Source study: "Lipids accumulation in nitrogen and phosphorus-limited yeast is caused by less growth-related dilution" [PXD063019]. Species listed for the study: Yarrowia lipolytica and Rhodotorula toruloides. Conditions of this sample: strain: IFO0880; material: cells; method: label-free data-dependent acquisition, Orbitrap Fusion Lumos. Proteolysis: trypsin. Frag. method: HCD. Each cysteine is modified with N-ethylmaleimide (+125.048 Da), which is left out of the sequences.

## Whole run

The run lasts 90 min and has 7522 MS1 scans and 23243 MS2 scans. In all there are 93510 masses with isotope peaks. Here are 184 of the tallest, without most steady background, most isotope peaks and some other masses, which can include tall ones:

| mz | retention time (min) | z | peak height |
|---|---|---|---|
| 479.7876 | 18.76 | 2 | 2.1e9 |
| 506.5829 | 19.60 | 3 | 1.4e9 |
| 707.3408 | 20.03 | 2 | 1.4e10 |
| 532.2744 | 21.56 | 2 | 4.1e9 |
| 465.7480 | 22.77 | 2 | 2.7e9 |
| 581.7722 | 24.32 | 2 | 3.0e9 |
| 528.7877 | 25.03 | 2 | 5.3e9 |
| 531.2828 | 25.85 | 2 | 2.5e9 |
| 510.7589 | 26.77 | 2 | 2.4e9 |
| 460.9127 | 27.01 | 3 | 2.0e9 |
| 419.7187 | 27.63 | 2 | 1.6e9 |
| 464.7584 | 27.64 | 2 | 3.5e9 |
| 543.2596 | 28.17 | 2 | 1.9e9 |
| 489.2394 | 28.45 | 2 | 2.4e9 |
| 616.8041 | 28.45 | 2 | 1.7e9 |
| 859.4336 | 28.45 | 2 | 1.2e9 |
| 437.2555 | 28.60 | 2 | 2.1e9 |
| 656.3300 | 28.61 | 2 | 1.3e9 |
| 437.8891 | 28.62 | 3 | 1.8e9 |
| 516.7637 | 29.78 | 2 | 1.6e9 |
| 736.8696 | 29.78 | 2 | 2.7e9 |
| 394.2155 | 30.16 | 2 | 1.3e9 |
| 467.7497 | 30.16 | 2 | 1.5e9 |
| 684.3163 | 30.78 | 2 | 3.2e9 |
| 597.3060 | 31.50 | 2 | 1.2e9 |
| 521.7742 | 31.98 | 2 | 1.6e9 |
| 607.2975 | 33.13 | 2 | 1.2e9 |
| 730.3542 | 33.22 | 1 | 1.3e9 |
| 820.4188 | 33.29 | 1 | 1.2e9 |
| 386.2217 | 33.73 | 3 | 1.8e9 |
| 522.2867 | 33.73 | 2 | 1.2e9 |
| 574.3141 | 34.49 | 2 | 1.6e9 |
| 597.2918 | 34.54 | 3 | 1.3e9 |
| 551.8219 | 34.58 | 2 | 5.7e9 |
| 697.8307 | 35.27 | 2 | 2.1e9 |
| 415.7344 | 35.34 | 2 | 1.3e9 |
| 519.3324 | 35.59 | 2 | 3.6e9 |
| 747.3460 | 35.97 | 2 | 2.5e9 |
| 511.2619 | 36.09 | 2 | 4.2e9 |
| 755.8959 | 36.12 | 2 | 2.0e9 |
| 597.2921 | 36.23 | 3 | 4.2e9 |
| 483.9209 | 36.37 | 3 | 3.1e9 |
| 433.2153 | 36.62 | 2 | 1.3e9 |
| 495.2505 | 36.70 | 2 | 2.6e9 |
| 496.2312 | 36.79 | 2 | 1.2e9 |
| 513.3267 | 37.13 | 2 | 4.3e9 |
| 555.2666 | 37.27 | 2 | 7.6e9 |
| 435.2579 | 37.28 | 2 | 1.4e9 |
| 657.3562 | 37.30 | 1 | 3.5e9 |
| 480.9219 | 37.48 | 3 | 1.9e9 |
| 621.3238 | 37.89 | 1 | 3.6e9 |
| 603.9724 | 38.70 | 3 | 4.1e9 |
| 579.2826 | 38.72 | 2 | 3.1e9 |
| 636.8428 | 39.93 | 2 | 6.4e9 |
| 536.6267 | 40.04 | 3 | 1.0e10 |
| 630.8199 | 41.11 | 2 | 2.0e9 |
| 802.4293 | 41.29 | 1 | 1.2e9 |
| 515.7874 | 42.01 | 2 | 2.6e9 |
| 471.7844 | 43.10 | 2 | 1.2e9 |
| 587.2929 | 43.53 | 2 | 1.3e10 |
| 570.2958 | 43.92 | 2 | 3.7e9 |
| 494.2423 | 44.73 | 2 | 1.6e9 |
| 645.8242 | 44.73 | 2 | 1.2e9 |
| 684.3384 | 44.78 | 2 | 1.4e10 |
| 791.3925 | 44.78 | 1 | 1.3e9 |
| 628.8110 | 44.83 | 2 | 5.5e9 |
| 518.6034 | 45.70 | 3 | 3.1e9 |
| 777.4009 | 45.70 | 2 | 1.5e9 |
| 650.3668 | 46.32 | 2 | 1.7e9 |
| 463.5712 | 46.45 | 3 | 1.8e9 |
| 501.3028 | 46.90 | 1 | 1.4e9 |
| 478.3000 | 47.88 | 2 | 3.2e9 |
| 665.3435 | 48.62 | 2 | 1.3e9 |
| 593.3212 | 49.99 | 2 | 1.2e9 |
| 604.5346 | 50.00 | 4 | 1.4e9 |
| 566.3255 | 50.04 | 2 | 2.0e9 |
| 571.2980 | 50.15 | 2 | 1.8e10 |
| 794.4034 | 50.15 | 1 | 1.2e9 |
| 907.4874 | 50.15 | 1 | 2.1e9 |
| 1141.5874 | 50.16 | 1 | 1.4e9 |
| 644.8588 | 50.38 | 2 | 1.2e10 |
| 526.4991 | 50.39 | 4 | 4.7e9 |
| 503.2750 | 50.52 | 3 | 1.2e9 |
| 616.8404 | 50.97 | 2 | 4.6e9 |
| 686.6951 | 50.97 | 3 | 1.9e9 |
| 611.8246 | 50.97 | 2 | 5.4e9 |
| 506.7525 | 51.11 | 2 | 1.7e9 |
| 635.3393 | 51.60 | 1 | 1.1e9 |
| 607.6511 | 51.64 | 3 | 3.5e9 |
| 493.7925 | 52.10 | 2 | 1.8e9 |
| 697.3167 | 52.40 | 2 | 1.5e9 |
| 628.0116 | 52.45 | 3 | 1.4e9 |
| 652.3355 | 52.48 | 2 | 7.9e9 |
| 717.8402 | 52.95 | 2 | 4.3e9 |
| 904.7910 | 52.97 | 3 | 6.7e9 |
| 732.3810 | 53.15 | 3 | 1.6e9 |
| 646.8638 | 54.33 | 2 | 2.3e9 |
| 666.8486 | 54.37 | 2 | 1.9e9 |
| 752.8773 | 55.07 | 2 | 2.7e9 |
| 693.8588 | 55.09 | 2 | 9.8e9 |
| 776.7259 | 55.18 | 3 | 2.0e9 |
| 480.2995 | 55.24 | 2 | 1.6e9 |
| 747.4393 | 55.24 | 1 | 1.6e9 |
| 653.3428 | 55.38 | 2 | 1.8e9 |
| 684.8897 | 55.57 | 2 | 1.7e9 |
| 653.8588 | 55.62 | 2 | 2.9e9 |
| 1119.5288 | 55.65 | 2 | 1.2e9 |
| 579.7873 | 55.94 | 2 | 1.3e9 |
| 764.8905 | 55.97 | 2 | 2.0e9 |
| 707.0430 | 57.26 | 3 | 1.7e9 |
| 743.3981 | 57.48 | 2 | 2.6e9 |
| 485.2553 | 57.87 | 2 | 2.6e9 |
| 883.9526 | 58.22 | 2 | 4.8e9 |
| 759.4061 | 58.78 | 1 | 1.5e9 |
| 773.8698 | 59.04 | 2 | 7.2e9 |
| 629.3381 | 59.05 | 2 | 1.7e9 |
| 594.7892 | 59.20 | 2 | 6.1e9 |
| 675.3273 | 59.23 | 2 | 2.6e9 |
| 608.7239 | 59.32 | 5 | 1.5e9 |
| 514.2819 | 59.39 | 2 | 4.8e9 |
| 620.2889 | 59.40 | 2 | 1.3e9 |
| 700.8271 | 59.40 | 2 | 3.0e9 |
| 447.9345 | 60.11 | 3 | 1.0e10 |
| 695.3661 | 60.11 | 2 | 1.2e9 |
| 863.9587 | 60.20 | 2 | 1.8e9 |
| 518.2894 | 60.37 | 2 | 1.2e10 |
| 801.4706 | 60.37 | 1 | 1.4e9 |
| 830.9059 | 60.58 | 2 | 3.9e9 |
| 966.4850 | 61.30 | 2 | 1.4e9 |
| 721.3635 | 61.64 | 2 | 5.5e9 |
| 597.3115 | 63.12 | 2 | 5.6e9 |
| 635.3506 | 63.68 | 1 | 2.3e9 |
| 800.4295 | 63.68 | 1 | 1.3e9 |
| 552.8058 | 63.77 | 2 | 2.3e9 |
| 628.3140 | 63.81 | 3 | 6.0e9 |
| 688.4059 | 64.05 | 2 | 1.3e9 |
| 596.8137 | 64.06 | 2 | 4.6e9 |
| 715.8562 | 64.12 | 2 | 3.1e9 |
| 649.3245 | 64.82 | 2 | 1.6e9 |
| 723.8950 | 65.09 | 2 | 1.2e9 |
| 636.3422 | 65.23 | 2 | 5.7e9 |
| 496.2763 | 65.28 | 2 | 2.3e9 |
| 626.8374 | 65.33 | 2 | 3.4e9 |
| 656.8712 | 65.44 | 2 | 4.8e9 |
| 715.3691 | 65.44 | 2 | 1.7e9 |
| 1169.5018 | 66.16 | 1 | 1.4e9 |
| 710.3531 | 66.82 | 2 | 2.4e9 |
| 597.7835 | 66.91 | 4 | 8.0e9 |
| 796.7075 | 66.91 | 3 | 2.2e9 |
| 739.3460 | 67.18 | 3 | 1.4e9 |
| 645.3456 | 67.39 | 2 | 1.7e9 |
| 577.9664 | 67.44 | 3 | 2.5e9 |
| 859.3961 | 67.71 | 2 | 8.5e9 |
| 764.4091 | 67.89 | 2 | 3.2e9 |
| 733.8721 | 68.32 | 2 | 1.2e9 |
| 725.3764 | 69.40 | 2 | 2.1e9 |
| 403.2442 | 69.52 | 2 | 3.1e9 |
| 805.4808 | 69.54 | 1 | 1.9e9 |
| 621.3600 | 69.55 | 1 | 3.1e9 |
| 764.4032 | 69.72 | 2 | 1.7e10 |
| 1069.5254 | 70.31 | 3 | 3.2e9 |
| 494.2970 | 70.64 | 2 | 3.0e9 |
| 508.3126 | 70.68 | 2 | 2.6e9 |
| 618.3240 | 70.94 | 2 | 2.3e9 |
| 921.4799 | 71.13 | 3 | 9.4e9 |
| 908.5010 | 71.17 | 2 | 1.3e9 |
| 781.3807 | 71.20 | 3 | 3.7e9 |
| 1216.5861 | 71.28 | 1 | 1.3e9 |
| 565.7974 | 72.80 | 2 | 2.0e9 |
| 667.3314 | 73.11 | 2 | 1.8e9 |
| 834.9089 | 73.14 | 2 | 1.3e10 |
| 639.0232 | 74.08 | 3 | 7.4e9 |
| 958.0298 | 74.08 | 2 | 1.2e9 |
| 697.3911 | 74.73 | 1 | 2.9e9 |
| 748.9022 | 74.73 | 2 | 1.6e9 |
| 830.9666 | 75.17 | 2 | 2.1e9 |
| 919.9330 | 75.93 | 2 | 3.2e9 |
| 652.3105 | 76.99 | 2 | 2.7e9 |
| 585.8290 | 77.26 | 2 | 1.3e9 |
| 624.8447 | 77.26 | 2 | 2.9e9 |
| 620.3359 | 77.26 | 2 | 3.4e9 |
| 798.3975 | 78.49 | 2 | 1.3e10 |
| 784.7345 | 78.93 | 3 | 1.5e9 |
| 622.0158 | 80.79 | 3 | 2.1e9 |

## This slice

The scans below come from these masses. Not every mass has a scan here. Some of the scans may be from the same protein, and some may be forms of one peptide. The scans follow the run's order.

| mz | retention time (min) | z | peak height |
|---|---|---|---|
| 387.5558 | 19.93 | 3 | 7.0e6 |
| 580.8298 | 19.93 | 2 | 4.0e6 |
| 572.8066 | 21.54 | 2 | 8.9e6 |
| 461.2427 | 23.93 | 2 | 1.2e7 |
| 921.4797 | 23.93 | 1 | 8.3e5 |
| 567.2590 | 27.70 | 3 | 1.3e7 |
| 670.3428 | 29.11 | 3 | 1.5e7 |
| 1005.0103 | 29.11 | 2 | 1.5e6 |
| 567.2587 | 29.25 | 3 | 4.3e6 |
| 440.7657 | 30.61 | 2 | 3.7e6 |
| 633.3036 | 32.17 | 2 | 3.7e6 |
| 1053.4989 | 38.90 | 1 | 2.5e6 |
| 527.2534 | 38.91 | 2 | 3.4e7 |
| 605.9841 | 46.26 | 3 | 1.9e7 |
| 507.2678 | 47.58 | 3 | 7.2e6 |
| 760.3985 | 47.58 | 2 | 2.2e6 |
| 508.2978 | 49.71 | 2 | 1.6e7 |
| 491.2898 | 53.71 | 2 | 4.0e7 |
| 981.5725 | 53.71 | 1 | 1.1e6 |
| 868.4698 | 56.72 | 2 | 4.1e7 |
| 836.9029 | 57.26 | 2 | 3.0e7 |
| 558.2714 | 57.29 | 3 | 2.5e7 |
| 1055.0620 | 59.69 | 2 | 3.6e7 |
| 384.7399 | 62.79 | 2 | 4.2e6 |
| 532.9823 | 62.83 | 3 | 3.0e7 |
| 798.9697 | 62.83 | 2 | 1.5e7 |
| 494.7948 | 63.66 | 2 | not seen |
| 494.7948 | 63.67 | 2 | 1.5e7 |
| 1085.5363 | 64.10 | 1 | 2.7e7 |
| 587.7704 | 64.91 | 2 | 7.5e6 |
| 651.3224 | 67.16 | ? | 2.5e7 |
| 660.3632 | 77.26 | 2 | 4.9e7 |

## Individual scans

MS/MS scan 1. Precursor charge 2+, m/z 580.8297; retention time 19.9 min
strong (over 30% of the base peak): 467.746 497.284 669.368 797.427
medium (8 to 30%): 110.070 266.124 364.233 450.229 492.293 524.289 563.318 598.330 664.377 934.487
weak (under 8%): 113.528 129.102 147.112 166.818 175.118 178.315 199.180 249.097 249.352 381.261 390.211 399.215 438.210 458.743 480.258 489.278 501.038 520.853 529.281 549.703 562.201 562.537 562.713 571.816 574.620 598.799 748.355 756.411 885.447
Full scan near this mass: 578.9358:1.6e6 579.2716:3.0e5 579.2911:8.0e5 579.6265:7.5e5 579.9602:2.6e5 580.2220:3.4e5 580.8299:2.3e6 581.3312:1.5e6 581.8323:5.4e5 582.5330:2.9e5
Assignments: 175.12 (y1 +R), 497.28 (y4 +PPQ), 598.33 (y5 +T), 669.37 (y6 +A), 797.43 (y7 +Q), 399.22 (y7²⁺), 934.49 (y8 +H), 467.75 (y8²⁺), 524.29 (y9²⁺ +L), 364.23 (b3 +LLH), 492.29 (b4 +Q), 664.38 (b6 +AT), 480.26 (y4-NH3), 390.21 (y7-H2O²⁺), 458.74 (y8-H2O²⁺), 199.18 (a2), 266.12 (int. HQ), 438.21 (int. HQAT), 110.07 (imm. H)
Suggested sequence: LLHQATPPQR, near certain
From: Protein kinase domain-containing protein (FGENESH: predicted gene_14.36, A0A0K3CQ70)

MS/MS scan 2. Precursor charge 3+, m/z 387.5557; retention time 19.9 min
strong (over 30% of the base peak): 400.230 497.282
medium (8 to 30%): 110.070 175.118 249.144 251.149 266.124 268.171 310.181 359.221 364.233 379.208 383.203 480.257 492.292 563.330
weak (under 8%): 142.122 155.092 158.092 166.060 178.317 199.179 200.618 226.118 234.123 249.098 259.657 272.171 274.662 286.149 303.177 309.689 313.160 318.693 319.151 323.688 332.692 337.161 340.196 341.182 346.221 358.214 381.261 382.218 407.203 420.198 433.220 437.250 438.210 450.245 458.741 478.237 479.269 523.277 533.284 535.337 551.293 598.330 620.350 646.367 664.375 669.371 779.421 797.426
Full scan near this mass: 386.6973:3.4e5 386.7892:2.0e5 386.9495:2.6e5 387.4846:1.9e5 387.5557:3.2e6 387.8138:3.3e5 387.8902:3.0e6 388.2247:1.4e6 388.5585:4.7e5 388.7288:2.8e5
Same neutral mass as scan 1, in a different charge state and at about the same time. Shared peaks include scan 1's b3, b4, b6, y1, y4, y5, y6 and y7.
Assignments: 175.12 (y1 +R), 303.18 (y2 +Q), 400.23 (y3 +P), 200.62 (y3²⁺), 497.28 (y4 +P), 249.14 (y4²⁺), 598.33 (y5 +T), 669.37 (y6 +A), 797.43 (y7 +Q), 364.23 (b3 +LLH), 492.29 (b4 +Q), 563.33 (b5 +A), 664.38 (b6 +T), 332.69 (b6²⁺), 158.09 (y1-NH3), 286.15 (y2-NH3), 382.22 (y3-H2O), 383.20 (y3-NH3), 479.27 (y4-H2O), 480.26 (y4-NH3), 779.42 (y7-H2O), 458.74 (y8-H2O²⁺), 346.22 (b3-H2O), 646.37 (b6-H2O), 323.69 (b6-H2O²⁺), 199.18 (a2), 535.34 (a5), 226.12 (int. PQ), 251.15 (int. LH), 266.12 (int. HQ), 337.16 (int. HQA), 379.21 (int. LHQ), 438.21 (int. HQAT), 450.25 (int. LHQA), 110.07 (imm. H)
Suggested sequence: LLHQATPPQR, very likely
From: Protein kinase domain-containing protein (FGENESH: predicted gene_14.36, A0A0K3CQ70)

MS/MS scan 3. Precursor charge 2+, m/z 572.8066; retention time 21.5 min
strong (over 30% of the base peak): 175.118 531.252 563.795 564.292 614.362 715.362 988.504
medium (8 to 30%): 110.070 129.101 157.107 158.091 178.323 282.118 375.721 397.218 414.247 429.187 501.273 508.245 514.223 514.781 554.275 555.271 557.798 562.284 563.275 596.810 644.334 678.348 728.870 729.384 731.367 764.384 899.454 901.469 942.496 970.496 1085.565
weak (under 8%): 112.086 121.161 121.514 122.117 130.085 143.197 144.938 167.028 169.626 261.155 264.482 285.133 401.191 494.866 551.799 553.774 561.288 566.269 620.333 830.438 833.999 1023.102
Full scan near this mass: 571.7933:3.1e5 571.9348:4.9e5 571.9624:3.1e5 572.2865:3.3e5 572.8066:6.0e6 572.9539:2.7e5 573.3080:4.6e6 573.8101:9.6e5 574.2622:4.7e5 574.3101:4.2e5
Assignments: 175.12 (y1 +R), 414.25 (y4 +PAA), 501.27 (y5 +S), 614.36 (y6 +L), 729.38 (y7 +D), 830.44 (y8 +T), 901.47 (y9 +A), 988.50 (y10 +S), 531.25 (b5), 644.33 (b6 +L), 731.37 (b7 +S), 899.45 (b9 +PA), 970.50 (b10 +A), 157.11 (y1-H2O), 158.09 (y1-NH3), 397.22 (y4-NH3), 514.22 (b5-NH3), 942.50 (a10), 563.80 (p-H2O²⁺), 564.29 (p-NH3²⁺), 112.09 (imm. R-NH3)
Suggested sequence: RSATDLSPAAR, near certain
From: FGENESH: predicted gene_5.471 protein (FGENESH: predicted gene_5.471, A0A0K3CEW5)

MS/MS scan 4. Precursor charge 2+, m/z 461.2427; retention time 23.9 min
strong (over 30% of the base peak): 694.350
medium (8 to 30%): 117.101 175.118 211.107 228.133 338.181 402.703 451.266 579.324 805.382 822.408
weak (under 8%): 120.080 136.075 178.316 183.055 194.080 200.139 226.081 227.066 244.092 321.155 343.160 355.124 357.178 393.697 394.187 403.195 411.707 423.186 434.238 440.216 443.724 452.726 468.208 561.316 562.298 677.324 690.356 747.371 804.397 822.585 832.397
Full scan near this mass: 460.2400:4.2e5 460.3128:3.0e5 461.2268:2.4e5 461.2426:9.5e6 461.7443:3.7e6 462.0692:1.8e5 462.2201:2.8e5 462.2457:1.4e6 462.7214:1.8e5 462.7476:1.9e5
Assignments: 175.12 (y1 +R), 338.18 (y2 +Y), 451.27 (y3 +I), 579.32 (y4 +Q), 694.35 (y5 +D), 822.41 (y6 +Q), 411.71 (y6²⁺), 228.13 (b2 +VQ), 343.16 (b3 +D), 747.37 (b6 +QIY), 321.16 (y2-NH3), 434.24 (y3-NH3), 561.32 (y4-H2O), 562.30 (y4-NH3), 677.32 (y5-NH3), 804.40 (y6-H2O), 805.38 (y6-NH3), 402.70 (y6-H2O²⁺), 403.20 (y6-NH3²⁺), 211.11 (b2-NH3), 200.14 (a2), 452.73 (p-NH3²⁺), 244.09 (int. QD), 357.18 (int. DQI), 136.08 (imm. Y)
Suggested sequence: VQDQIYR, near certain
From: sterol 22-desaturase (AAT19DRAFT_11716, A0A2S9ZWG3)

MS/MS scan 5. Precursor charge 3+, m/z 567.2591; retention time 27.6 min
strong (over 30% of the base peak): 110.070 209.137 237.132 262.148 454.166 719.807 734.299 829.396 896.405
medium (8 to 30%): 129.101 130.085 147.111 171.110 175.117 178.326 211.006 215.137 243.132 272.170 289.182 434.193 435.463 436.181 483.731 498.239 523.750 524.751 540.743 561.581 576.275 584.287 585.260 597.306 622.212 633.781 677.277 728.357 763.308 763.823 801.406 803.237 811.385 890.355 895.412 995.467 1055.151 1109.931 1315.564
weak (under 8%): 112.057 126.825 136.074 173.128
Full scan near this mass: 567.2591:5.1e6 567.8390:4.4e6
Assignments: 175.12 (y1 +R), 262.15 (y2 +S), 434.19 (y4 +GD), 677.28 (y6 +QD), 734.30 (y7 +G), 436.18 (y8²⁺ +H), 597.31 (b4), 728.36 (b5 +M), 829.40 (b6 +T), 483.73 (b7²⁺ +H), 576.28 (b9²⁺ +GQ), 633.78 (b10²⁺ +D), 719.81 (b12²⁺ +GD), 811.39 (b6-H2O), 801.41 (a6), 561.58 (p-NH3³⁺), 110.07 (imm. H)
Suggested sequence: RLVCMTHGQDGDSR, near certain
From: BY PROTMAP: gi|472585697|gb|EMS23248.1| mitochondrial NAD+ transporter [Rhodosporidium toruloides NP11] gi|647400616|emb|CDR46254.1| RHTO0S12e02102g1_1 [Rhodosporidium toruloides] (FGENESH: predicted gene_14.189, A0A0K3CP83)

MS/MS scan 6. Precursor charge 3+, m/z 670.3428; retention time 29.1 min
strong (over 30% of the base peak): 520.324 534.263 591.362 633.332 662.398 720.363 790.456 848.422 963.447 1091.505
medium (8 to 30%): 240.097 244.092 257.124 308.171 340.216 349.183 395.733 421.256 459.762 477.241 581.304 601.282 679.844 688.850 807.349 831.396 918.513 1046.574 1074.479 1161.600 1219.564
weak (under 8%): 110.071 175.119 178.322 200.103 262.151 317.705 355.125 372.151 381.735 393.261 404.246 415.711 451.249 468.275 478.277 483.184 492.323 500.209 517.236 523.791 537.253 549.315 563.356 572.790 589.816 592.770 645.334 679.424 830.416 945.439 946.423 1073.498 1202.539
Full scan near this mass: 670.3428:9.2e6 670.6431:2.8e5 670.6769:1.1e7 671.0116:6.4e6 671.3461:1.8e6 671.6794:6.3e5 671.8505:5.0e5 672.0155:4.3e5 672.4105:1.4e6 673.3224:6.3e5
Assignments: 175.12 (y1 +R), 262.15 (y2 +S), 349.18 (y3 +S), 477.24 (y4 +Q), 534.26 (y5 +G), 633.33 (y6 +V), 720.36 (y7 +S), 848.42 (y8 +Q), 963.45 (y9 +D), 1091.51 (y10 +Q), 1219.56 (y11 +Q), 308.17 (b3 +LGH), 421.26 (b4 +L), 520.32 (b5 +V), 591.36 (b6 +A), 662.40 (b7 +A), 790.46 (b8 +Q), 395.73 (b8²⁺), 918.51 (b9 +Q), 459.76 (b9²⁺), 1046.57 (b10 +Q), 523.79 (b10²⁺), 1161.60 (b11 +D), 581.30 (b11²⁺), 645.33 (b12²⁺ +Q), 688.85 (b13²⁺ +S), 517.24 (y5-NH3), 830.42 (y8-H2O), 831.40 (y8-NH3), 415.71 (y8-H2O²⁺), 945.44 (y9-H2O), 946.42 (y9-NH3), 1073.50 (y10-H2O), 1074.48 (y10-NH3), 537.25 (y10-H2O²⁺), 1202.54 (y11-NH3), 601.28 (y11-H2O²⁺), 451.25 (b9-NH3²⁺), 572.79 (b11-NH3²⁺), 679.84 (b13-H2O²⁺), 393.26 (a4), 200.10 (int. AQ), 244.09 (int. QD), 257.12 (int. QQ), 372.15 (int. QQD), 500.21 (int. QQQD), 110.07 (imm. H)
Suggested sequence: LGHLVAAQQQDQSVGQSSR, near certain
From: Protein kinase domain-containing protein (FGENESH: predicted gene_14.36, A0A0K3CQ70)

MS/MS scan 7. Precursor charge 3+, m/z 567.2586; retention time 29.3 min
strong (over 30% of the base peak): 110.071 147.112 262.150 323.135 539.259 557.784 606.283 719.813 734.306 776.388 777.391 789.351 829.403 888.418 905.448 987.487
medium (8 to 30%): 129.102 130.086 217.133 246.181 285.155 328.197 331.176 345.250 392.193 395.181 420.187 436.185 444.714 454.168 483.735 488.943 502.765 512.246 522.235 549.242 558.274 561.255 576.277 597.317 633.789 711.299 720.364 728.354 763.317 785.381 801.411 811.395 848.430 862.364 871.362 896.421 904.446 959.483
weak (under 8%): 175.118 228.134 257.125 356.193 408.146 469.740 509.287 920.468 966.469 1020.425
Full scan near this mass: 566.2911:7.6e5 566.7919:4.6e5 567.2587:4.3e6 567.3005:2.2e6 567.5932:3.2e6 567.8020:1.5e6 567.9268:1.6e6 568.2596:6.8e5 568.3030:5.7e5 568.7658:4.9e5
The same precursor as scan 5, but 2 min later. The peaks in common include that scan's b7²⁺, b9²⁺, b10²⁺, b12²⁺, y1, y2, y7 and y8²⁺.
Assignments: 175.12 (y1 +R), 262.15 (y2 +S), 734.31 (y7), 871.36 (y8 +H), 436.19 (y8²⁺), 597.32 (b4), 728.35 (b5 +M), 829.40 (b6 +T), 966.47 (b7 +H), 483.74 (b7²⁺), 512.25 (b8²⁺ +G), 576.28 (b9²⁺ +Q), 633.79 (b10²⁺ +D), 719.81 (b12²⁺ +GD), 811.40 (b6-H2O), 711.30 (b12-NH3²⁺), 801.41 (a6), 561.26 (p-H2O³⁺), 110.07 (imm. H)
Suggested sequence: RLVCMTHGQDGDSR, near certain
From: BY PROTMAP: gi|472585697|gb|EMS23248.1| mitochondrial NAD+ transporter [Rhodosporidium toruloides NP11] gi|647400616|emb|CDR46254.1| RHTO0S12e02102g1_1 [Rhodosporidium toruloides] (FGENESH: predicted gene_14.189, A0A0K3CP83)

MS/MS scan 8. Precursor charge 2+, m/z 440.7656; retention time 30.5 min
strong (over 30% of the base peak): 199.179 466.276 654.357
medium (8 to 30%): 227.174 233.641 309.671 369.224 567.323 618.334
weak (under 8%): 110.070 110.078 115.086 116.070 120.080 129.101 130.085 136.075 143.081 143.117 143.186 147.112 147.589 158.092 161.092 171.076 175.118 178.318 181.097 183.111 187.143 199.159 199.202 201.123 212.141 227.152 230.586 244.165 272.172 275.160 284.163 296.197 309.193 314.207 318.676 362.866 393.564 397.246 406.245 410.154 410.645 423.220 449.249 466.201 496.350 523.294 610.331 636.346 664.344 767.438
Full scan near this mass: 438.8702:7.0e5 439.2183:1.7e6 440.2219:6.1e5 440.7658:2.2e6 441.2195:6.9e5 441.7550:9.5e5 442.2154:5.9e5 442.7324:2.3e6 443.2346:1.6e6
Assignments: 175.12 (y1 +R), 272.17 (y2 +P), 369.22 (y3 +P), 466.28 (y4 +P), 233.64 (y4²⁺), 567.32 (y5 +T), 284.16 (y5²⁺), 654.36 (y6 +S), 767.44 (y7 +L), 227.17 (b2 +LL), 314.21 (b3 +S), 158.09 (y1-NH3), 449.25 (y4-NH3), 275.16 (y5-H2O²⁺), 636.35 (y6-H2O), 318.68 (y6-H2O²⁺), 296.20 (b3-H2O), 397.25 (b4-H2O), 199.18 (a2), 183.11 (int. LS-H2O), 201.12 (int. LS)
Suggested sequence: LLSTPPPR, near certain
From: FGENESH: predicted gene_10.334 protein (FGENESH: predicted gene_10.334, A0A0K3CR03)

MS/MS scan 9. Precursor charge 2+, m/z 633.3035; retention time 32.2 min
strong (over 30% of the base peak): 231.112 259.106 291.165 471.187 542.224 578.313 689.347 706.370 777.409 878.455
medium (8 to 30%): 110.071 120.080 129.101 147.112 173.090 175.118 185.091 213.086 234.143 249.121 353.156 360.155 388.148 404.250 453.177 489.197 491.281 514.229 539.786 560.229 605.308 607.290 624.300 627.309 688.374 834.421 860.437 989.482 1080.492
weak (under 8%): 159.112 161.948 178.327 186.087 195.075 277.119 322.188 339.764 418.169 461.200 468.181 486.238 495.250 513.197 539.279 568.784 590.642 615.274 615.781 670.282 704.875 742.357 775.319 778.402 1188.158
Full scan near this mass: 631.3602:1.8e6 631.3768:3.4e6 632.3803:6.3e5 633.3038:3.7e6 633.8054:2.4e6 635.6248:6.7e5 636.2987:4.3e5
Assignments: no assignments
Suggested sequence: no reliable match

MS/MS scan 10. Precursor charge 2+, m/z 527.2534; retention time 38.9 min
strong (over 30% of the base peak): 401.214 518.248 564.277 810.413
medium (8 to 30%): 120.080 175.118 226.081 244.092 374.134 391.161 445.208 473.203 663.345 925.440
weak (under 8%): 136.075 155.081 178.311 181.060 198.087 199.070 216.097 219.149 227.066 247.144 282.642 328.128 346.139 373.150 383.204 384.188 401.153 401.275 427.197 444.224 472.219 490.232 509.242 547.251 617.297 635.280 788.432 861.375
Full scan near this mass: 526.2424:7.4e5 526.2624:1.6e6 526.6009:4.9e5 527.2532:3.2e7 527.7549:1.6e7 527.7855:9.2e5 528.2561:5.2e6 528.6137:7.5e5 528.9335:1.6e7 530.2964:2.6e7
Assignments: 175.12 (y1 +R), 401.21 (y3 +PE), 564.28 (y4 +Y), 282.64 (y4²⁺), 663.35 (y5 +V), 810.41 (y6 +F), 925.44 (y7 +D), 244.09 (b2 +QD), 391.16 (b3 +F), 490.23 (b4 +V), 383.20 (y3-H2O), 384.19 (y3-NH3), 547.25 (y4-NH3), 226.08 (b2-H2O), 227.07 (b2-NH3), 373.15 (b3-H2O), 374.13 (b3-NH3), 472.22 (b4-H2O), 473.20 (b4-NH3), 635.28 (b5-H2O), 861.38 (b7-H2O), 216.10 (a2), 518.25 (p-H2O²⁺), 219.15 (int. FV-CO), 247.14 (int. FV), 120.08 (imm. F), 136.08 (imm. Y)
Suggested sequence: QDFVYPER, near certain
From: FGENESH: predicted gene_6.308 protein (FGENESH: predicted gene_6.308, A0A0K3CG75)

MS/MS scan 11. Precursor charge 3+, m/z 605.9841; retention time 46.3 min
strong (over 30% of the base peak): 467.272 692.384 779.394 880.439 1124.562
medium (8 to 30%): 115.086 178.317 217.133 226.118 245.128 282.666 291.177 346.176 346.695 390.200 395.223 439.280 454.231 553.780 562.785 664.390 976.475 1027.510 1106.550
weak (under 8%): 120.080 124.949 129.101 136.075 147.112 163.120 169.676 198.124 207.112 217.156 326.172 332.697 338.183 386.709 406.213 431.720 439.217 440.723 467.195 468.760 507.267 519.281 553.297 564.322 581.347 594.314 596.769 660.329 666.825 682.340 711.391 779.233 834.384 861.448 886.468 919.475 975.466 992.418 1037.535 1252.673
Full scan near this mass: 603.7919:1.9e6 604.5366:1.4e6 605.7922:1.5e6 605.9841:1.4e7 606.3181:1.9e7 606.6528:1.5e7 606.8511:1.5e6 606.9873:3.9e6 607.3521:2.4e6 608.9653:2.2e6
Assignments: 147.11 (y1 +K), 454.23 (y4 +YGS), 553.30 (y5 +V), 682.34 (y6 +E), 779.39 (y7 +P), 390.20 (y7²⁺), 880.44 (y8 +T), 440.72 (y8²⁺), 1027.51 (y9 +F), 1124.56 (y10 +P), 562.79 (y10²⁺), 467.27 (b5), 564.32 (b6 +P), 282.67 (b6²⁺), 692.38 (b7 +Q), 346.70 (b7²⁺), 395.22 (b8²⁺ +P), 468.76 (b9²⁺ +F), 519.28 (b10²⁺ +T), 129.10 (y1-H2O), 431.72 (y8-H2O²⁺), 1106.55 (y10-H2O), 553.78 (y10-H2O²⁺), 666.83 (y12-NH3²⁺), 338.18 (b7-NH3²⁺), 386.71 (b8-NH3²⁺), 919.48 (b9-NH3), 439.28 (a5), 664.39 (a7), 198.12 (int. PQ-CO), 217.13 (int. PF-CO), 226.12 (int. PQ), 245.13 (int. PF), 326.17 (int. PEV), 346.18 (int. PFT), 120.08 (imm. F), 136.08 (imm. Y)
Suggested sequence: ARAPAPQPFTPEVYGSK, near certain
From: FGENESH: predicted gene_16.99 protein (FGENESH: predicted gene_16.99, A0A0K3CR82)

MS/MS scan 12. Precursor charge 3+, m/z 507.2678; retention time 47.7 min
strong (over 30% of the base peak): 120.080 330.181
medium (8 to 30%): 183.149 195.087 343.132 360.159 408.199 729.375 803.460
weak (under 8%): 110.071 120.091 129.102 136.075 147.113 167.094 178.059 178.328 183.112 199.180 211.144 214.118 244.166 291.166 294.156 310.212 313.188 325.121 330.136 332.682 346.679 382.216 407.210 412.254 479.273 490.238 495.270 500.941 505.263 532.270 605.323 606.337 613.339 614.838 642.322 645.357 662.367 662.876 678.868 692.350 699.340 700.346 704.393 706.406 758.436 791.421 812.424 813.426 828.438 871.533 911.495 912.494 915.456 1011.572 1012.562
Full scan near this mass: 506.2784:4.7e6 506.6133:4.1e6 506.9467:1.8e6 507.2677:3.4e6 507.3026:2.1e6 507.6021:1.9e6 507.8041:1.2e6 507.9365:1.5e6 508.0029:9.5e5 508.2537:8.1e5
Assignments: 147.11 (y1 +K), 244.17 (y2 +P), 729.38 (y6), 828.44 (y7 +V), 678.87 (y11²⁺), 692.35 (b5), 346.68 (b5²⁺), 791.42 (b6 +V), 129.10 (y1-H2O), 136.08 (imm. Y)
Suggested sequence: YSRVWVDEQIPK, very likely
From: BY PROTMAP: gi|472580465|gb|EMS18265.1| AAA family ATPase [Rhodosporidium toruloides NP11] gi|647395116|emb|CDR36309.1| RHTO0S02e00122g1_1 [Rhodosporidium toruloides] (FGENESH: predicted gene_17.206, A0A0K3CRX6)
Likely interfering peptide: GHVNVVVIGHVDSGK, charge 3, m/z 506.28; its peaks: 195.09 (b2), 291.17 (y3), 294.16 (b3), 408.20 (b4), 505.26 (y5), 606.34 (b6), 642.32 (y6), 699.34 (y7), 812.42 (y8), 911.50 (y9), 1012.56 (b10)

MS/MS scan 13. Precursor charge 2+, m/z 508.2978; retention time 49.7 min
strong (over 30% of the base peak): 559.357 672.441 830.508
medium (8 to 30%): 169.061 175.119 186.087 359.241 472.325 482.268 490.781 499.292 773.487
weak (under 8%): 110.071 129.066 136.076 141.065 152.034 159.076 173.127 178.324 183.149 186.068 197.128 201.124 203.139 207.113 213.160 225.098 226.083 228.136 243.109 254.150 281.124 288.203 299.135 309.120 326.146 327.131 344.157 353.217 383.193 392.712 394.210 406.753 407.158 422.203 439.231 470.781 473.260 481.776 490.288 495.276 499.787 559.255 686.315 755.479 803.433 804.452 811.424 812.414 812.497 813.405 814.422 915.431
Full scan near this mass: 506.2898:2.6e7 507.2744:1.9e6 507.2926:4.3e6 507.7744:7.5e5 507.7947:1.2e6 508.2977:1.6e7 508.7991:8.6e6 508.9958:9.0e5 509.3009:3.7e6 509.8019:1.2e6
Assignments: 175.12 (y1 +R), 288.20 (y2 +I), 359.24 (y3 +A), 472.33 (y4 +I), 559.36 (y5 +S), 672.44 (y6 +L), 773.49 (y7 +T), 830.51 (y8 +G), 186.09 (b2 +GQ), 243.11 (b3 +G), 344.16 (b4 +T), 755.48 (y7-H2O), 812.50 (y8-H2O), 406.75 (y8-H2O²⁺), 470.78 (y9-H2O²⁺), 169.06 (b2-NH3), 225.10 (b3-H2O), 226.08 (b3-NH3), 326.15 (b4-H2O), 327.13 (b4-NH3), 439.23 (b5-H2O), 499.29 (p-H2O²⁺), 499.79 (p-NH3²⁺), 141.07 (int. GT-H2O), 159.08 (int. GT), 173.13 (int. LS-CO), 201.12 (int. LS)
Suggested sequence: GQGTLSIAIR, near certain
From: BY PROTMAP: gi|472582406|gb|EMS20092.1| RNA recognition motif domain containing protein [Rhodosporidium toruloides NP11] gi|647402466|emb|CDR48722.1| RHTO0S19e03246g1_1 [Rhodosporidium toruloides] (FGENESH: predicted gene_13.271, A0A0K3CQ26)

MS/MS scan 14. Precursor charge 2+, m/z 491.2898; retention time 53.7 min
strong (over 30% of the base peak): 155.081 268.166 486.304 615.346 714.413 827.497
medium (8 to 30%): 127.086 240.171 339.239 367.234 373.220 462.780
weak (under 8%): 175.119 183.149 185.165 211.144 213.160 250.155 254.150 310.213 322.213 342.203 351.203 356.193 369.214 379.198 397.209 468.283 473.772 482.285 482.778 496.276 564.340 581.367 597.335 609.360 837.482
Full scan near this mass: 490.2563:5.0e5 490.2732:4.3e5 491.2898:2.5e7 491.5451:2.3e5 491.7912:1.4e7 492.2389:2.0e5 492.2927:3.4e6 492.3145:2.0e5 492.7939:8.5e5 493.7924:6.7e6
Assignments: 175.12 (y1 +R), 373.22 (y3 +PT), 486.30 (y4 +L), 615.35 (y5 +E), 714.41 (y6 +V), 827.50 (y7 +L), 462.78 (y8²⁺ +P), 155.08 (b2 +GP), 268.17 (b3 +L), 367.23 (b4 +V), 496.28 (b5 +E), 609.36 (b6 +L), 356.19 (y3-NH3), 597.34 (y5-H2O), 250.16 (b3-H2O), 127.09 (a2), 240.17 (a3), 339.24 (a4), 468.28 (a5), 581.37 (a6), 482.29 (p-H2O²⁺), 482.78 (p-NH3²⁺), 183.15 (int. PL-CO), 185.17 (int. LV-CO), 211.14 (int. PL), 213.16 (int. LV), 310.21 (int. PLV), 342.20 (int. LVE)
Suggested sequence: GPLVELPTR, near certain
From: Actin-related protein (AAT19DRAFT_9238, A0A2T0AJP9)

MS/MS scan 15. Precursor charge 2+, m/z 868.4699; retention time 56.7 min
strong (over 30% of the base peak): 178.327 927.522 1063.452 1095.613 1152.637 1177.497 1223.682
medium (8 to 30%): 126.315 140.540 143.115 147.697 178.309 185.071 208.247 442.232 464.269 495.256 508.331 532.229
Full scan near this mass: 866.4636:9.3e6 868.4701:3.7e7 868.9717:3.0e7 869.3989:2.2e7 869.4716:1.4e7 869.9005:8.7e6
Assignments: 927.52 (y10), 464.27 (y10²⁺), 1095.61 (y12 +PA), 1152.64 (y13 +G), 1223.68 (y14 +A), 442.23 (b5), 495.26 (b6-H2O)
Suggested sequence: EAAGLAAGPAPGSVQAALGK, very likely
From: Protein kinase domain-containing protein (FGENESH: predicted gene_14.36, A0A0K3CQ70)

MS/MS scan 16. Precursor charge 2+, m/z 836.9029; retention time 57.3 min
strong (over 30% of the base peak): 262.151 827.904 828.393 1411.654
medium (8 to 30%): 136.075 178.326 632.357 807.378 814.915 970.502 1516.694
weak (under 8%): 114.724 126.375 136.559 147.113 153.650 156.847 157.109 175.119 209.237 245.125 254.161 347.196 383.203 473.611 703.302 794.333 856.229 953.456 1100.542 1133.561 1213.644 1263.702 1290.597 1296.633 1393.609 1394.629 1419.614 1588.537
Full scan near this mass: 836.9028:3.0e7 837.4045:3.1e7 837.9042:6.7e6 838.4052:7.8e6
Assignments: 175.12 (y1 +R), 262.15 (y2 +S), 703.30 (y5 +YYD), 1290.60 (y10), 1516.69 (y12 +PE), 254.16 (b2 +RP), 383.20 (b3 +E), 970.50 (b8), 1133.56 (b9 +Y), 1296.63 (b10 +Y), 1411.65 (b11 +D), 157.11 (y1-H2O), 245.13 (y2-NH3), 1394.63 (b11-NH3), 827.90 (p-H2O²⁺), 828.39 (p-NH3²⁺), 136.08 (imm. Y)
Suggested sequence: RPEITMLEYYDSR, near certain
From: BY PROTMAP: gi|472582406|gb|EMS20092.1| RNA recognition motif domain containing protein [Rhodosporidium toruloides NP11] gi|647402466|emb|CDR48722.1| RHTO0S19e03246g1_1 [Rhodosporidium toruloides] (FGENESH: predicted gene_13.271, A0A0K3CQ26)

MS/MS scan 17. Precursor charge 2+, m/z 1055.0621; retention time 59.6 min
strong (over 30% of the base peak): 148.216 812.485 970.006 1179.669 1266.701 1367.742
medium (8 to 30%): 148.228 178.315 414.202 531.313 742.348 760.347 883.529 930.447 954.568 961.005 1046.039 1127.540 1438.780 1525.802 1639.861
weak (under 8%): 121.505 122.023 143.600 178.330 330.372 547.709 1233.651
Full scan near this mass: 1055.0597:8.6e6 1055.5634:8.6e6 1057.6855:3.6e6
Assignments: 531.31 (y5), 812.49 (y8 +PAL), 883.53 (y9 +A), 954.57 (y10 +A), 1179.67 (y12 +PQ), 1266.70 (y13 +S), 1367.74 (y14 +T), 1438.78 (y15 +A), 1525.80 (y16 +S), 1639.86 (y17 +N), 970.01 (y20²⁺ +PTT), 930.45 (b10), 961.01 (y20-H2O²⁺), 1046.04 (p-H2O²⁺)
Suggested sequence: GLPTTNSATSPQAAPALEGVVK, near certain
From: BY PROTMAP: gi|472585697|gb|EMS23248.1| mitochondrial NAD+ transporter [Rhodosporidium toruloides NP11] gi|647400616|emb|CDR46254.1| RHTO0S12e02102g1_1 [Rhodosporidium toruloides] (FGENESH: predicted gene_14.189, A0A0K3CP83)

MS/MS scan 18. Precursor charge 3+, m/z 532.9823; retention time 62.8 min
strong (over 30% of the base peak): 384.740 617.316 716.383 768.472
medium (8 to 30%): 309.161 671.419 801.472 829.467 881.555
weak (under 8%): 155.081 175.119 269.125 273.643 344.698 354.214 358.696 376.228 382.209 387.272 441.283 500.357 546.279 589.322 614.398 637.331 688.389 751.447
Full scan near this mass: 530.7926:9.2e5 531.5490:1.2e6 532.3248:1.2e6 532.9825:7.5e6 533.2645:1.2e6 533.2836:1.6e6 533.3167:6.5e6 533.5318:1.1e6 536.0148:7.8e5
Assignments: 175.12 (y1 +R), 387.27 (y3 +LV), 500.36 (y4 +I), 614.40 (y5 +N), 671.42 (y6 +G), 768.47 (y7 +P), 384.74 (y7²⁺), 881.56 (y8 +I), 441.28 (y8²⁺), 546.28 (b5), 273.64 (b5²⁺), 617.32 (b6 +A), 309.16 (b6²⁺), 716.38 (b7 +V), 358.70 (b7²⁺), 829.47 (b8 +I), 751.45 (y7-NH3), 376.23 (y7-NH3²⁺), 589.32 (a6), 688.39 (a7), 801.47 (a8), 155.08 (int. PG), 269.13 (int. PGN), 382.21 (int. IPGN)
Suggested sequence: RFGGQAVIPGNILVR, near certain
From: Large ribosomal subunit protein bL27m (FGENESH: predicted gene_1.686, A0A0K3C8M2)

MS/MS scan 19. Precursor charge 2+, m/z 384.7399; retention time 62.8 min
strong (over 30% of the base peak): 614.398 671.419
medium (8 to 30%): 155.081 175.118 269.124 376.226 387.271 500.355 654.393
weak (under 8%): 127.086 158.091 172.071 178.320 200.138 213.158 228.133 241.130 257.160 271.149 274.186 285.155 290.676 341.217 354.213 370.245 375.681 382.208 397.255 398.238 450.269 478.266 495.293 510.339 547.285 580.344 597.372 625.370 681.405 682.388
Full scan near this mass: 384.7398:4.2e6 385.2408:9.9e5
Relative to scan 18, this peptide measures about 828.46 Da lighter. Shared peaks include scan 18's y1, y3, y4, y5 and y6.
Assignments: 175.12 (y1 +R), 274.19 (y2 +V), 387.27 (y3 +L), 500.36 (y4 +I), 614.40 (y5 +N), 671.42 (y6 +G), 155.08 (b2 +PG), 269.12 (b3 +N), 382.21 (b4 +I), 495.29 (b5 +L), 158.09 (y1-NH3), 257.16 (y2-NH3), 370.25 (y3-NH3), 597.37 (y5-NH3), 654.39 (y6-NH3), 478.27 (b5-NH3), 127.09 (a2), 241.13 (a3), 354.21 (a4), 376.23 (p-NH3²⁺), 172.07 (int. GN), 200.14 (int. NI-CO), 213.16 (int. LV), 228.13 (int. NI), 285.16 (int. GNI), 341.22 (int. NIL), 398.24 (int. GNIL)
Suggested sequence: PGNILVR, likely or PGNLLVR, long shot
From: Large ribosomal subunit protein bL27m (FGENESH: predicted gene_1.686, A0A0K3C8M2)

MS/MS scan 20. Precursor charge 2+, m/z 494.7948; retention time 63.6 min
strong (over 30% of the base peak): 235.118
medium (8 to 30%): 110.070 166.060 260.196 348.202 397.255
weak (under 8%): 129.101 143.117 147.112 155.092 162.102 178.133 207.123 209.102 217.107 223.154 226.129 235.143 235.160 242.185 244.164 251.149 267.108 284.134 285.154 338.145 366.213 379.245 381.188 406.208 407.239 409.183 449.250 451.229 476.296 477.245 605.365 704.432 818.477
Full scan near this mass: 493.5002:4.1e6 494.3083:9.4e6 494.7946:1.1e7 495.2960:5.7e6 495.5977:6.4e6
Assignments: 147.11 (y1 +K), 244.16 (y2 +P), 605.37 (y5 +LFT), 704.43 (y6 +V), 818.48 (y7 +N), 285.15 (b3 +GLN), 129.10 (y1-H2O), 366.21 (b4-H2O), 143.12 (a2)
Suggested sequence: GLNVLFTPK, very likely
From: sterol 22-desaturase (AAT19DRAFT_11716, A0A2S9ZWG3)

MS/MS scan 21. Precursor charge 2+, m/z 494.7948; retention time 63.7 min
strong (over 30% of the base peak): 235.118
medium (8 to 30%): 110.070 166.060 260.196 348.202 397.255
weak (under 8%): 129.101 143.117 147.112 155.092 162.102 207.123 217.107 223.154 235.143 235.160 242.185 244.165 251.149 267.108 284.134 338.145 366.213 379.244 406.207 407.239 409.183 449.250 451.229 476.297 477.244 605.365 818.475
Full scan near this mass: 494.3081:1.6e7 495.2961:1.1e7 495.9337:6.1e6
Same precursor as scan 20 and at about the same time. Recurring here: that scan's y1, y2, y5 and y7.
Assignments: 147.11 (y1 +K), 244.17 (y2 +P), 605.37 (y5 +LFT), 818.48 (y7 +NV), 129.10 (y1-H2O), 366.21 (b4-H2O), 143.12 (a2)
Suggested sequence: GLNVLFTPK, very likely
From: sterol 22-desaturase (AAT19DRAFT_11716, A0A2S9ZWG3)

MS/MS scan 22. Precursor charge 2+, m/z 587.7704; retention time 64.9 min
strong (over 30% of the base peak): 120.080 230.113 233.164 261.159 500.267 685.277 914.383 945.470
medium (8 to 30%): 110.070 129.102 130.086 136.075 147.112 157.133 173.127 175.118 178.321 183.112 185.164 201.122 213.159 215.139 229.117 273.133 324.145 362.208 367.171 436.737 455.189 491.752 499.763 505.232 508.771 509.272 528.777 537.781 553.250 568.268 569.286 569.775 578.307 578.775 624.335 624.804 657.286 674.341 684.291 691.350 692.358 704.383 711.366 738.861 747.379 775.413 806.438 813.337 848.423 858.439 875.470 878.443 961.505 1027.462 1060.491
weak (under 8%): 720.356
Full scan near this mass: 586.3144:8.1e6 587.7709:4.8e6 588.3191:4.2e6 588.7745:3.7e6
Assignments: 230.11 (y2 +PN), 367.17 (y3 +H), 553.25 (y4 +W), 684.29 (y5 +M), 813.34 (y6 +E), 914.38 (y7 +T), 1027.46 (y8 +L), 261.16 (b2 +FL), 362.21 (b3 +T), 505.23 (y8-H2O²⁺), 233.16 (a2), 110.07 (imm. H), 120.08 (imm. F)
Suggested sequence: FLTEMWHPN, near certain
From: E2 ubiquitin-conjugating enzyme (FGENESH: predicted gene_13.37, A0A0K3CT15)

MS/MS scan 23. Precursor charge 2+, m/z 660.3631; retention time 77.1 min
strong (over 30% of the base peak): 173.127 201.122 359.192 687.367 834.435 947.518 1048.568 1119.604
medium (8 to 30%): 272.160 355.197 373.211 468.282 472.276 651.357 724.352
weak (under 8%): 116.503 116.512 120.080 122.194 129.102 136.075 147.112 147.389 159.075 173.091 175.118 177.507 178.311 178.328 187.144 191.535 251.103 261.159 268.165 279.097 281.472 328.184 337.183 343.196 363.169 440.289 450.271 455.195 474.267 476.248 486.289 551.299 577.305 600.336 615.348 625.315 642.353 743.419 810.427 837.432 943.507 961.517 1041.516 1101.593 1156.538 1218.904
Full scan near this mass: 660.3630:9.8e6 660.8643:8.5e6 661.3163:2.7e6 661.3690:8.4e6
Assignments: 147.11 (y1 +K), 359.19 (y3 +PD), 472.28 (y4 +L), 600.34 (y5 +Q), 687.37 (y6 +S), 834.44 (y7 +F), 947.52 (y8 +I), 474.27 (y8²⁺), 1048.57 (y9 +T), 1119.60 (y10 +A), 201.12 (b2 +SL), 272.16 (b3 +A), 373.21 (b4 +T), 486.29 (b5 +I), 129.10 (y1-H2O), 1101.59 (y10-H2O), 551.30 (y10-H2O²⁺), 355.20 (b4-H2O), 468.28 (b5-H2O), 615.35 (b6-H2O), 173.13 (a2), 651.36 (p-H2O²⁺), 173.09 (int. AT), 261.16 (int. IF), 476.25 (int. IFSQ), 120.08 (imm. F)
Suggested sequence: SLATIFSQLPDK, near certain
From: FGENESH: predicted gene_16.99 protein (FGENESH: predicted gene_16.99, A0A0K3CR82)
Likely interfering peptide: YDGFLM(+15.99)GFPTR, charge 2, m/z 660.31; its peaks: 175.12 (y1), 279.10 (b2), 577.31 (y5), 837.43 (y7), 1041.52 (y9), 1156.54 (y10)

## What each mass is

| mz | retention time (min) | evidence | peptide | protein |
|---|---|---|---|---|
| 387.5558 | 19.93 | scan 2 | LLHQATPPQR | Protein kinase domain-containing protein (A0A0K3CQ70) |
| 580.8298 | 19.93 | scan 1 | LLHQATPPQR | Protein kinase domain-containing protein (A0A0K3CQ70) |
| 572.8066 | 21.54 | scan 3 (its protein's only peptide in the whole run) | RSATDLSPAAR | FGENESH: predicted gene_5.471 protein (A0A0K3CEW5) (rests on one peptide) |
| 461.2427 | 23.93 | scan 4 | VQDQIYR | sterol 22-desaturase (A0A2S9ZWG3) |
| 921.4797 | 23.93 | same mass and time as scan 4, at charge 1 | VQDQIYR | sterol 22-desaturase (A0A2S9ZWG3) |
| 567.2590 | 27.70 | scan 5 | RLVCMTHGQDGDSR | BY PROTMAP: gi|472585697|gb|EMS23248.1| mitochondrial NAD+ transporter [Rhodosporidium toruloides NP11] gi|647400616|emb|CDR46254.1| RHTO0S12e02102g1_1 [Rhodosporidium toruloides] (A0A0K3CP83) |
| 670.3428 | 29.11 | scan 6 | LGHLVAAQQQDQSVGQSSR | Protein kinase domain-containing protein (A0A0K3CQ70) |
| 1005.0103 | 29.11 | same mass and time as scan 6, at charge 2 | LGHLVAAQQQDQSVGQSSR | Protein kinase domain-containing protein (A0A0K3CQ70) |
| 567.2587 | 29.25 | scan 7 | RLVCMTHGQDGDSR | BY PROTMAP: gi|472585697|gb|EMS23248.1| mitochondrial NAD+ transporter [Rhodosporidium toruloides NP11] gi|647400616|emb|CDR46254.1| RHTO0S12e02102g1_1 [Rhodosporidium toruloides] (A0A0K3CP83) |
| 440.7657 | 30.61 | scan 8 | LLSTPPPR | FGENESH: predicted gene_10.334 protein (A0A0K3CR03) |
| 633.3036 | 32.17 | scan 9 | unlabelled | - |
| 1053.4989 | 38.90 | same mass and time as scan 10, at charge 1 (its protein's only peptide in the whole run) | QDFVYPER | FGENESH: predicted gene_6.308 protein (A0A0K3CG75) (rests on one peptide) |
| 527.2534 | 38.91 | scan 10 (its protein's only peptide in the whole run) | QDFVYPER | FGENESH: predicted gene_6.308 protein (A0A0K3CG75) (rests on one peptide) |
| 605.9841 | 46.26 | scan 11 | ARAPAPQPFTPEVYGSK | FGENESH: predicted gene_16.99 protein (A0A0K3CR82) |
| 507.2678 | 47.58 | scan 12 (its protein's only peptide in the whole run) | YSRVWVDEQIPK | BY PROTMAP: gi|472580465|gb|EMS18265.1| AAA family ATPase [Rhodosporidium toruloides NP11] gi|647395116|emb|CDR36309.1| RHTO0S02e00122g1_1 [Rhodosporidium toruloides] (A0A0K3CRX6) (rests on one peptide) |
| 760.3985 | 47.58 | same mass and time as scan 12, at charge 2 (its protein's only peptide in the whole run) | YSRVWVDEQIPK | BY PROTMAP: gi|472580465|gb|EMS18265.1| AAA family ATPase [Rhodosporidium toruloides NP11] gi|647395116|emb|CDR36309.1| RHTO0S02e00122g1_1 [Rhodosporidium toruloides] (A0A0K3CRX6) (rests on one peptide) |
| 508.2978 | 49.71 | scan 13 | GQGTLSIAIR | BY PROTMAP: gi|472582406|gb|EMS20092.1| RNA recognition motif domain containing protein [Rhodosporidium toruloides NP11] gi|647402466|emb|CDR48722.1| RHTO0S19e03246g1_1 [Rhodosporidium toruloides] (A0A0K3CQ26) |
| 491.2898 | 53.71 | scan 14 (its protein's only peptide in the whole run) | GPLVELPTR | Actin-related protein (A0A2T0AJP9) (rests on one peptide) |
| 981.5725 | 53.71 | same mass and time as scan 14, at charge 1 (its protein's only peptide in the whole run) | GPLVELPTR | Actin-related protein (A0A2T0AJP9) (rests on one peptide) |
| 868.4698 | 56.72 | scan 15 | EAAGLAAGPAPGSVQAALGK | Protein kinase domain-containing protein (A0A0K3CQ70) |
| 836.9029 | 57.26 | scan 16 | RPEITMLEYYDSR | BY PROTMAP: gi|472582406|gb|EMS20092.1| RNA recognition motif domain containing protein [Rhodosporidium toruloides NP11] gi|647402466|emb|CDR48722.1| RHTO0S19e03246g1_1 [Rhodosporidium toruloides] (A0A0K3CQ26) |
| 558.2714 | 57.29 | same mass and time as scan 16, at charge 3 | RPEITMLEYYDSR | BY PROTMAP: gi|472582406|gb|EMS20092.1| RNA recognition motif domain containing protein [Rhodosporidium toruloides NP11] gi|647402466|emb|CDR48722.1| RHTO0S19e03246g1_1 [Rhodosporidium toruloides] (A0A0K3CQ26) |
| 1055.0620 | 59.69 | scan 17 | GLPTTNSATSPQAAPALEGVVK | BY PROTMAP: gi|472585697|gb|EMS23248.1| mitochondrial NAD+ transporter [Rhodosporidium toruloides NP11] gi|647400616|emb|CDR46254.1| RHTO0S12e02102g1_1 [Rhodosporidium toruloides] (A0A0K3CP83) |
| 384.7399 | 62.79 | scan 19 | PGNILVR (I or L uncertain) | Large ribosomal subunit protein bL27m (A0A0K3C8M2) |
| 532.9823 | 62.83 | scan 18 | RFGGQAVIPGNILVR | Large ribosomal subunit protein bL27m (A0A0K3C8M2) |
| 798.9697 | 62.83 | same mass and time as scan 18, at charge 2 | RFGGQAVIPGNILVR | Large ribosomal subunit protein bL27m (A0A0K3C8M2) |
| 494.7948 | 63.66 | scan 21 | GLNVLFTPK | sterol 22-desaturase (A0A2S9ZWG3) |
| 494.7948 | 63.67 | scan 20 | GLNVLFTPK | sterol 22-desaturase (A0A2S9ZWG3) |
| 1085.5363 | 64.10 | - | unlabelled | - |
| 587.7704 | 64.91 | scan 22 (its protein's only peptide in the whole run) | FLTEMWHPN | E2 ubiquitin-conjugating enzyme (A0A0K3CT15) (rests on one peptide) |
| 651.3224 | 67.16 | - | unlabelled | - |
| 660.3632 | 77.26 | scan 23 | SLATIFSQLPDK | FGENESH: predicted gene_16.99 protein (A0A0K3CR82) |

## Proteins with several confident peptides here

- Scans 1, 2, 6 and 15: 3 peptides of Protein kinase domain-containing protein (FGENESH: predicted gene_14.36, A0A0K3CQ70). These scans cover residues 865-874, 1720-1739 and 2115-2133 of its 2174 residues.
- Scans 4, 20 and 21: 2 peptides of sterol 22-desaturase (AAT19DRAFT_11716, A0A2S9ZWG3). These scans cover residues 156-164 and 172-178 of its 514 residues.
- Scans 5, 7 and 17: 2 peptides of BY PROTMAP: gi|472585697|gb|EMS23248.1| mitochondrial NAD+ transporter [Rhodosporidium toruloides NP11] gi|647400616|emb|CDR46254.1| RHTO0S12e02102g1_1 [Rhodosporidium toruloides] (FGENESH: predicted gene_14.189, A0A0K3CP83). These scans cover residues 261-282 and 324-337 of its 339 residues.
- Scans 11 and 23: 2 peptides of FGENESH: predicted gene_16.99 protein (FGENESH: predicted gene_16.99, A0A0K3CR82). These scans cover residues 75-91 and 235-246 of its 810 residues.
- Scans 13 and 16: 2 peptides of BY PROTMAP: gi|472582406|gb|EMS20092.1| RNA recognition motif domain containing protein [Rhodosporidium toruloides NP11] gi|647402466|emb|CDR48722.1| RHTO0S19e03246g1_1 [Rhodosporidium toruloides] (FGENESH: predicted gene_13.271, A0A0K3CQ26). These scans cover residues 257-266 and 299-311 of its 530 residues.
- Scans 18 and 19: 2 peptides of Large ribosomal subunit protein bL27m (FGENESH: predicted gene_1.686, A0A0K3C8M2). These scans cover residues 61-75 of its 197 residues.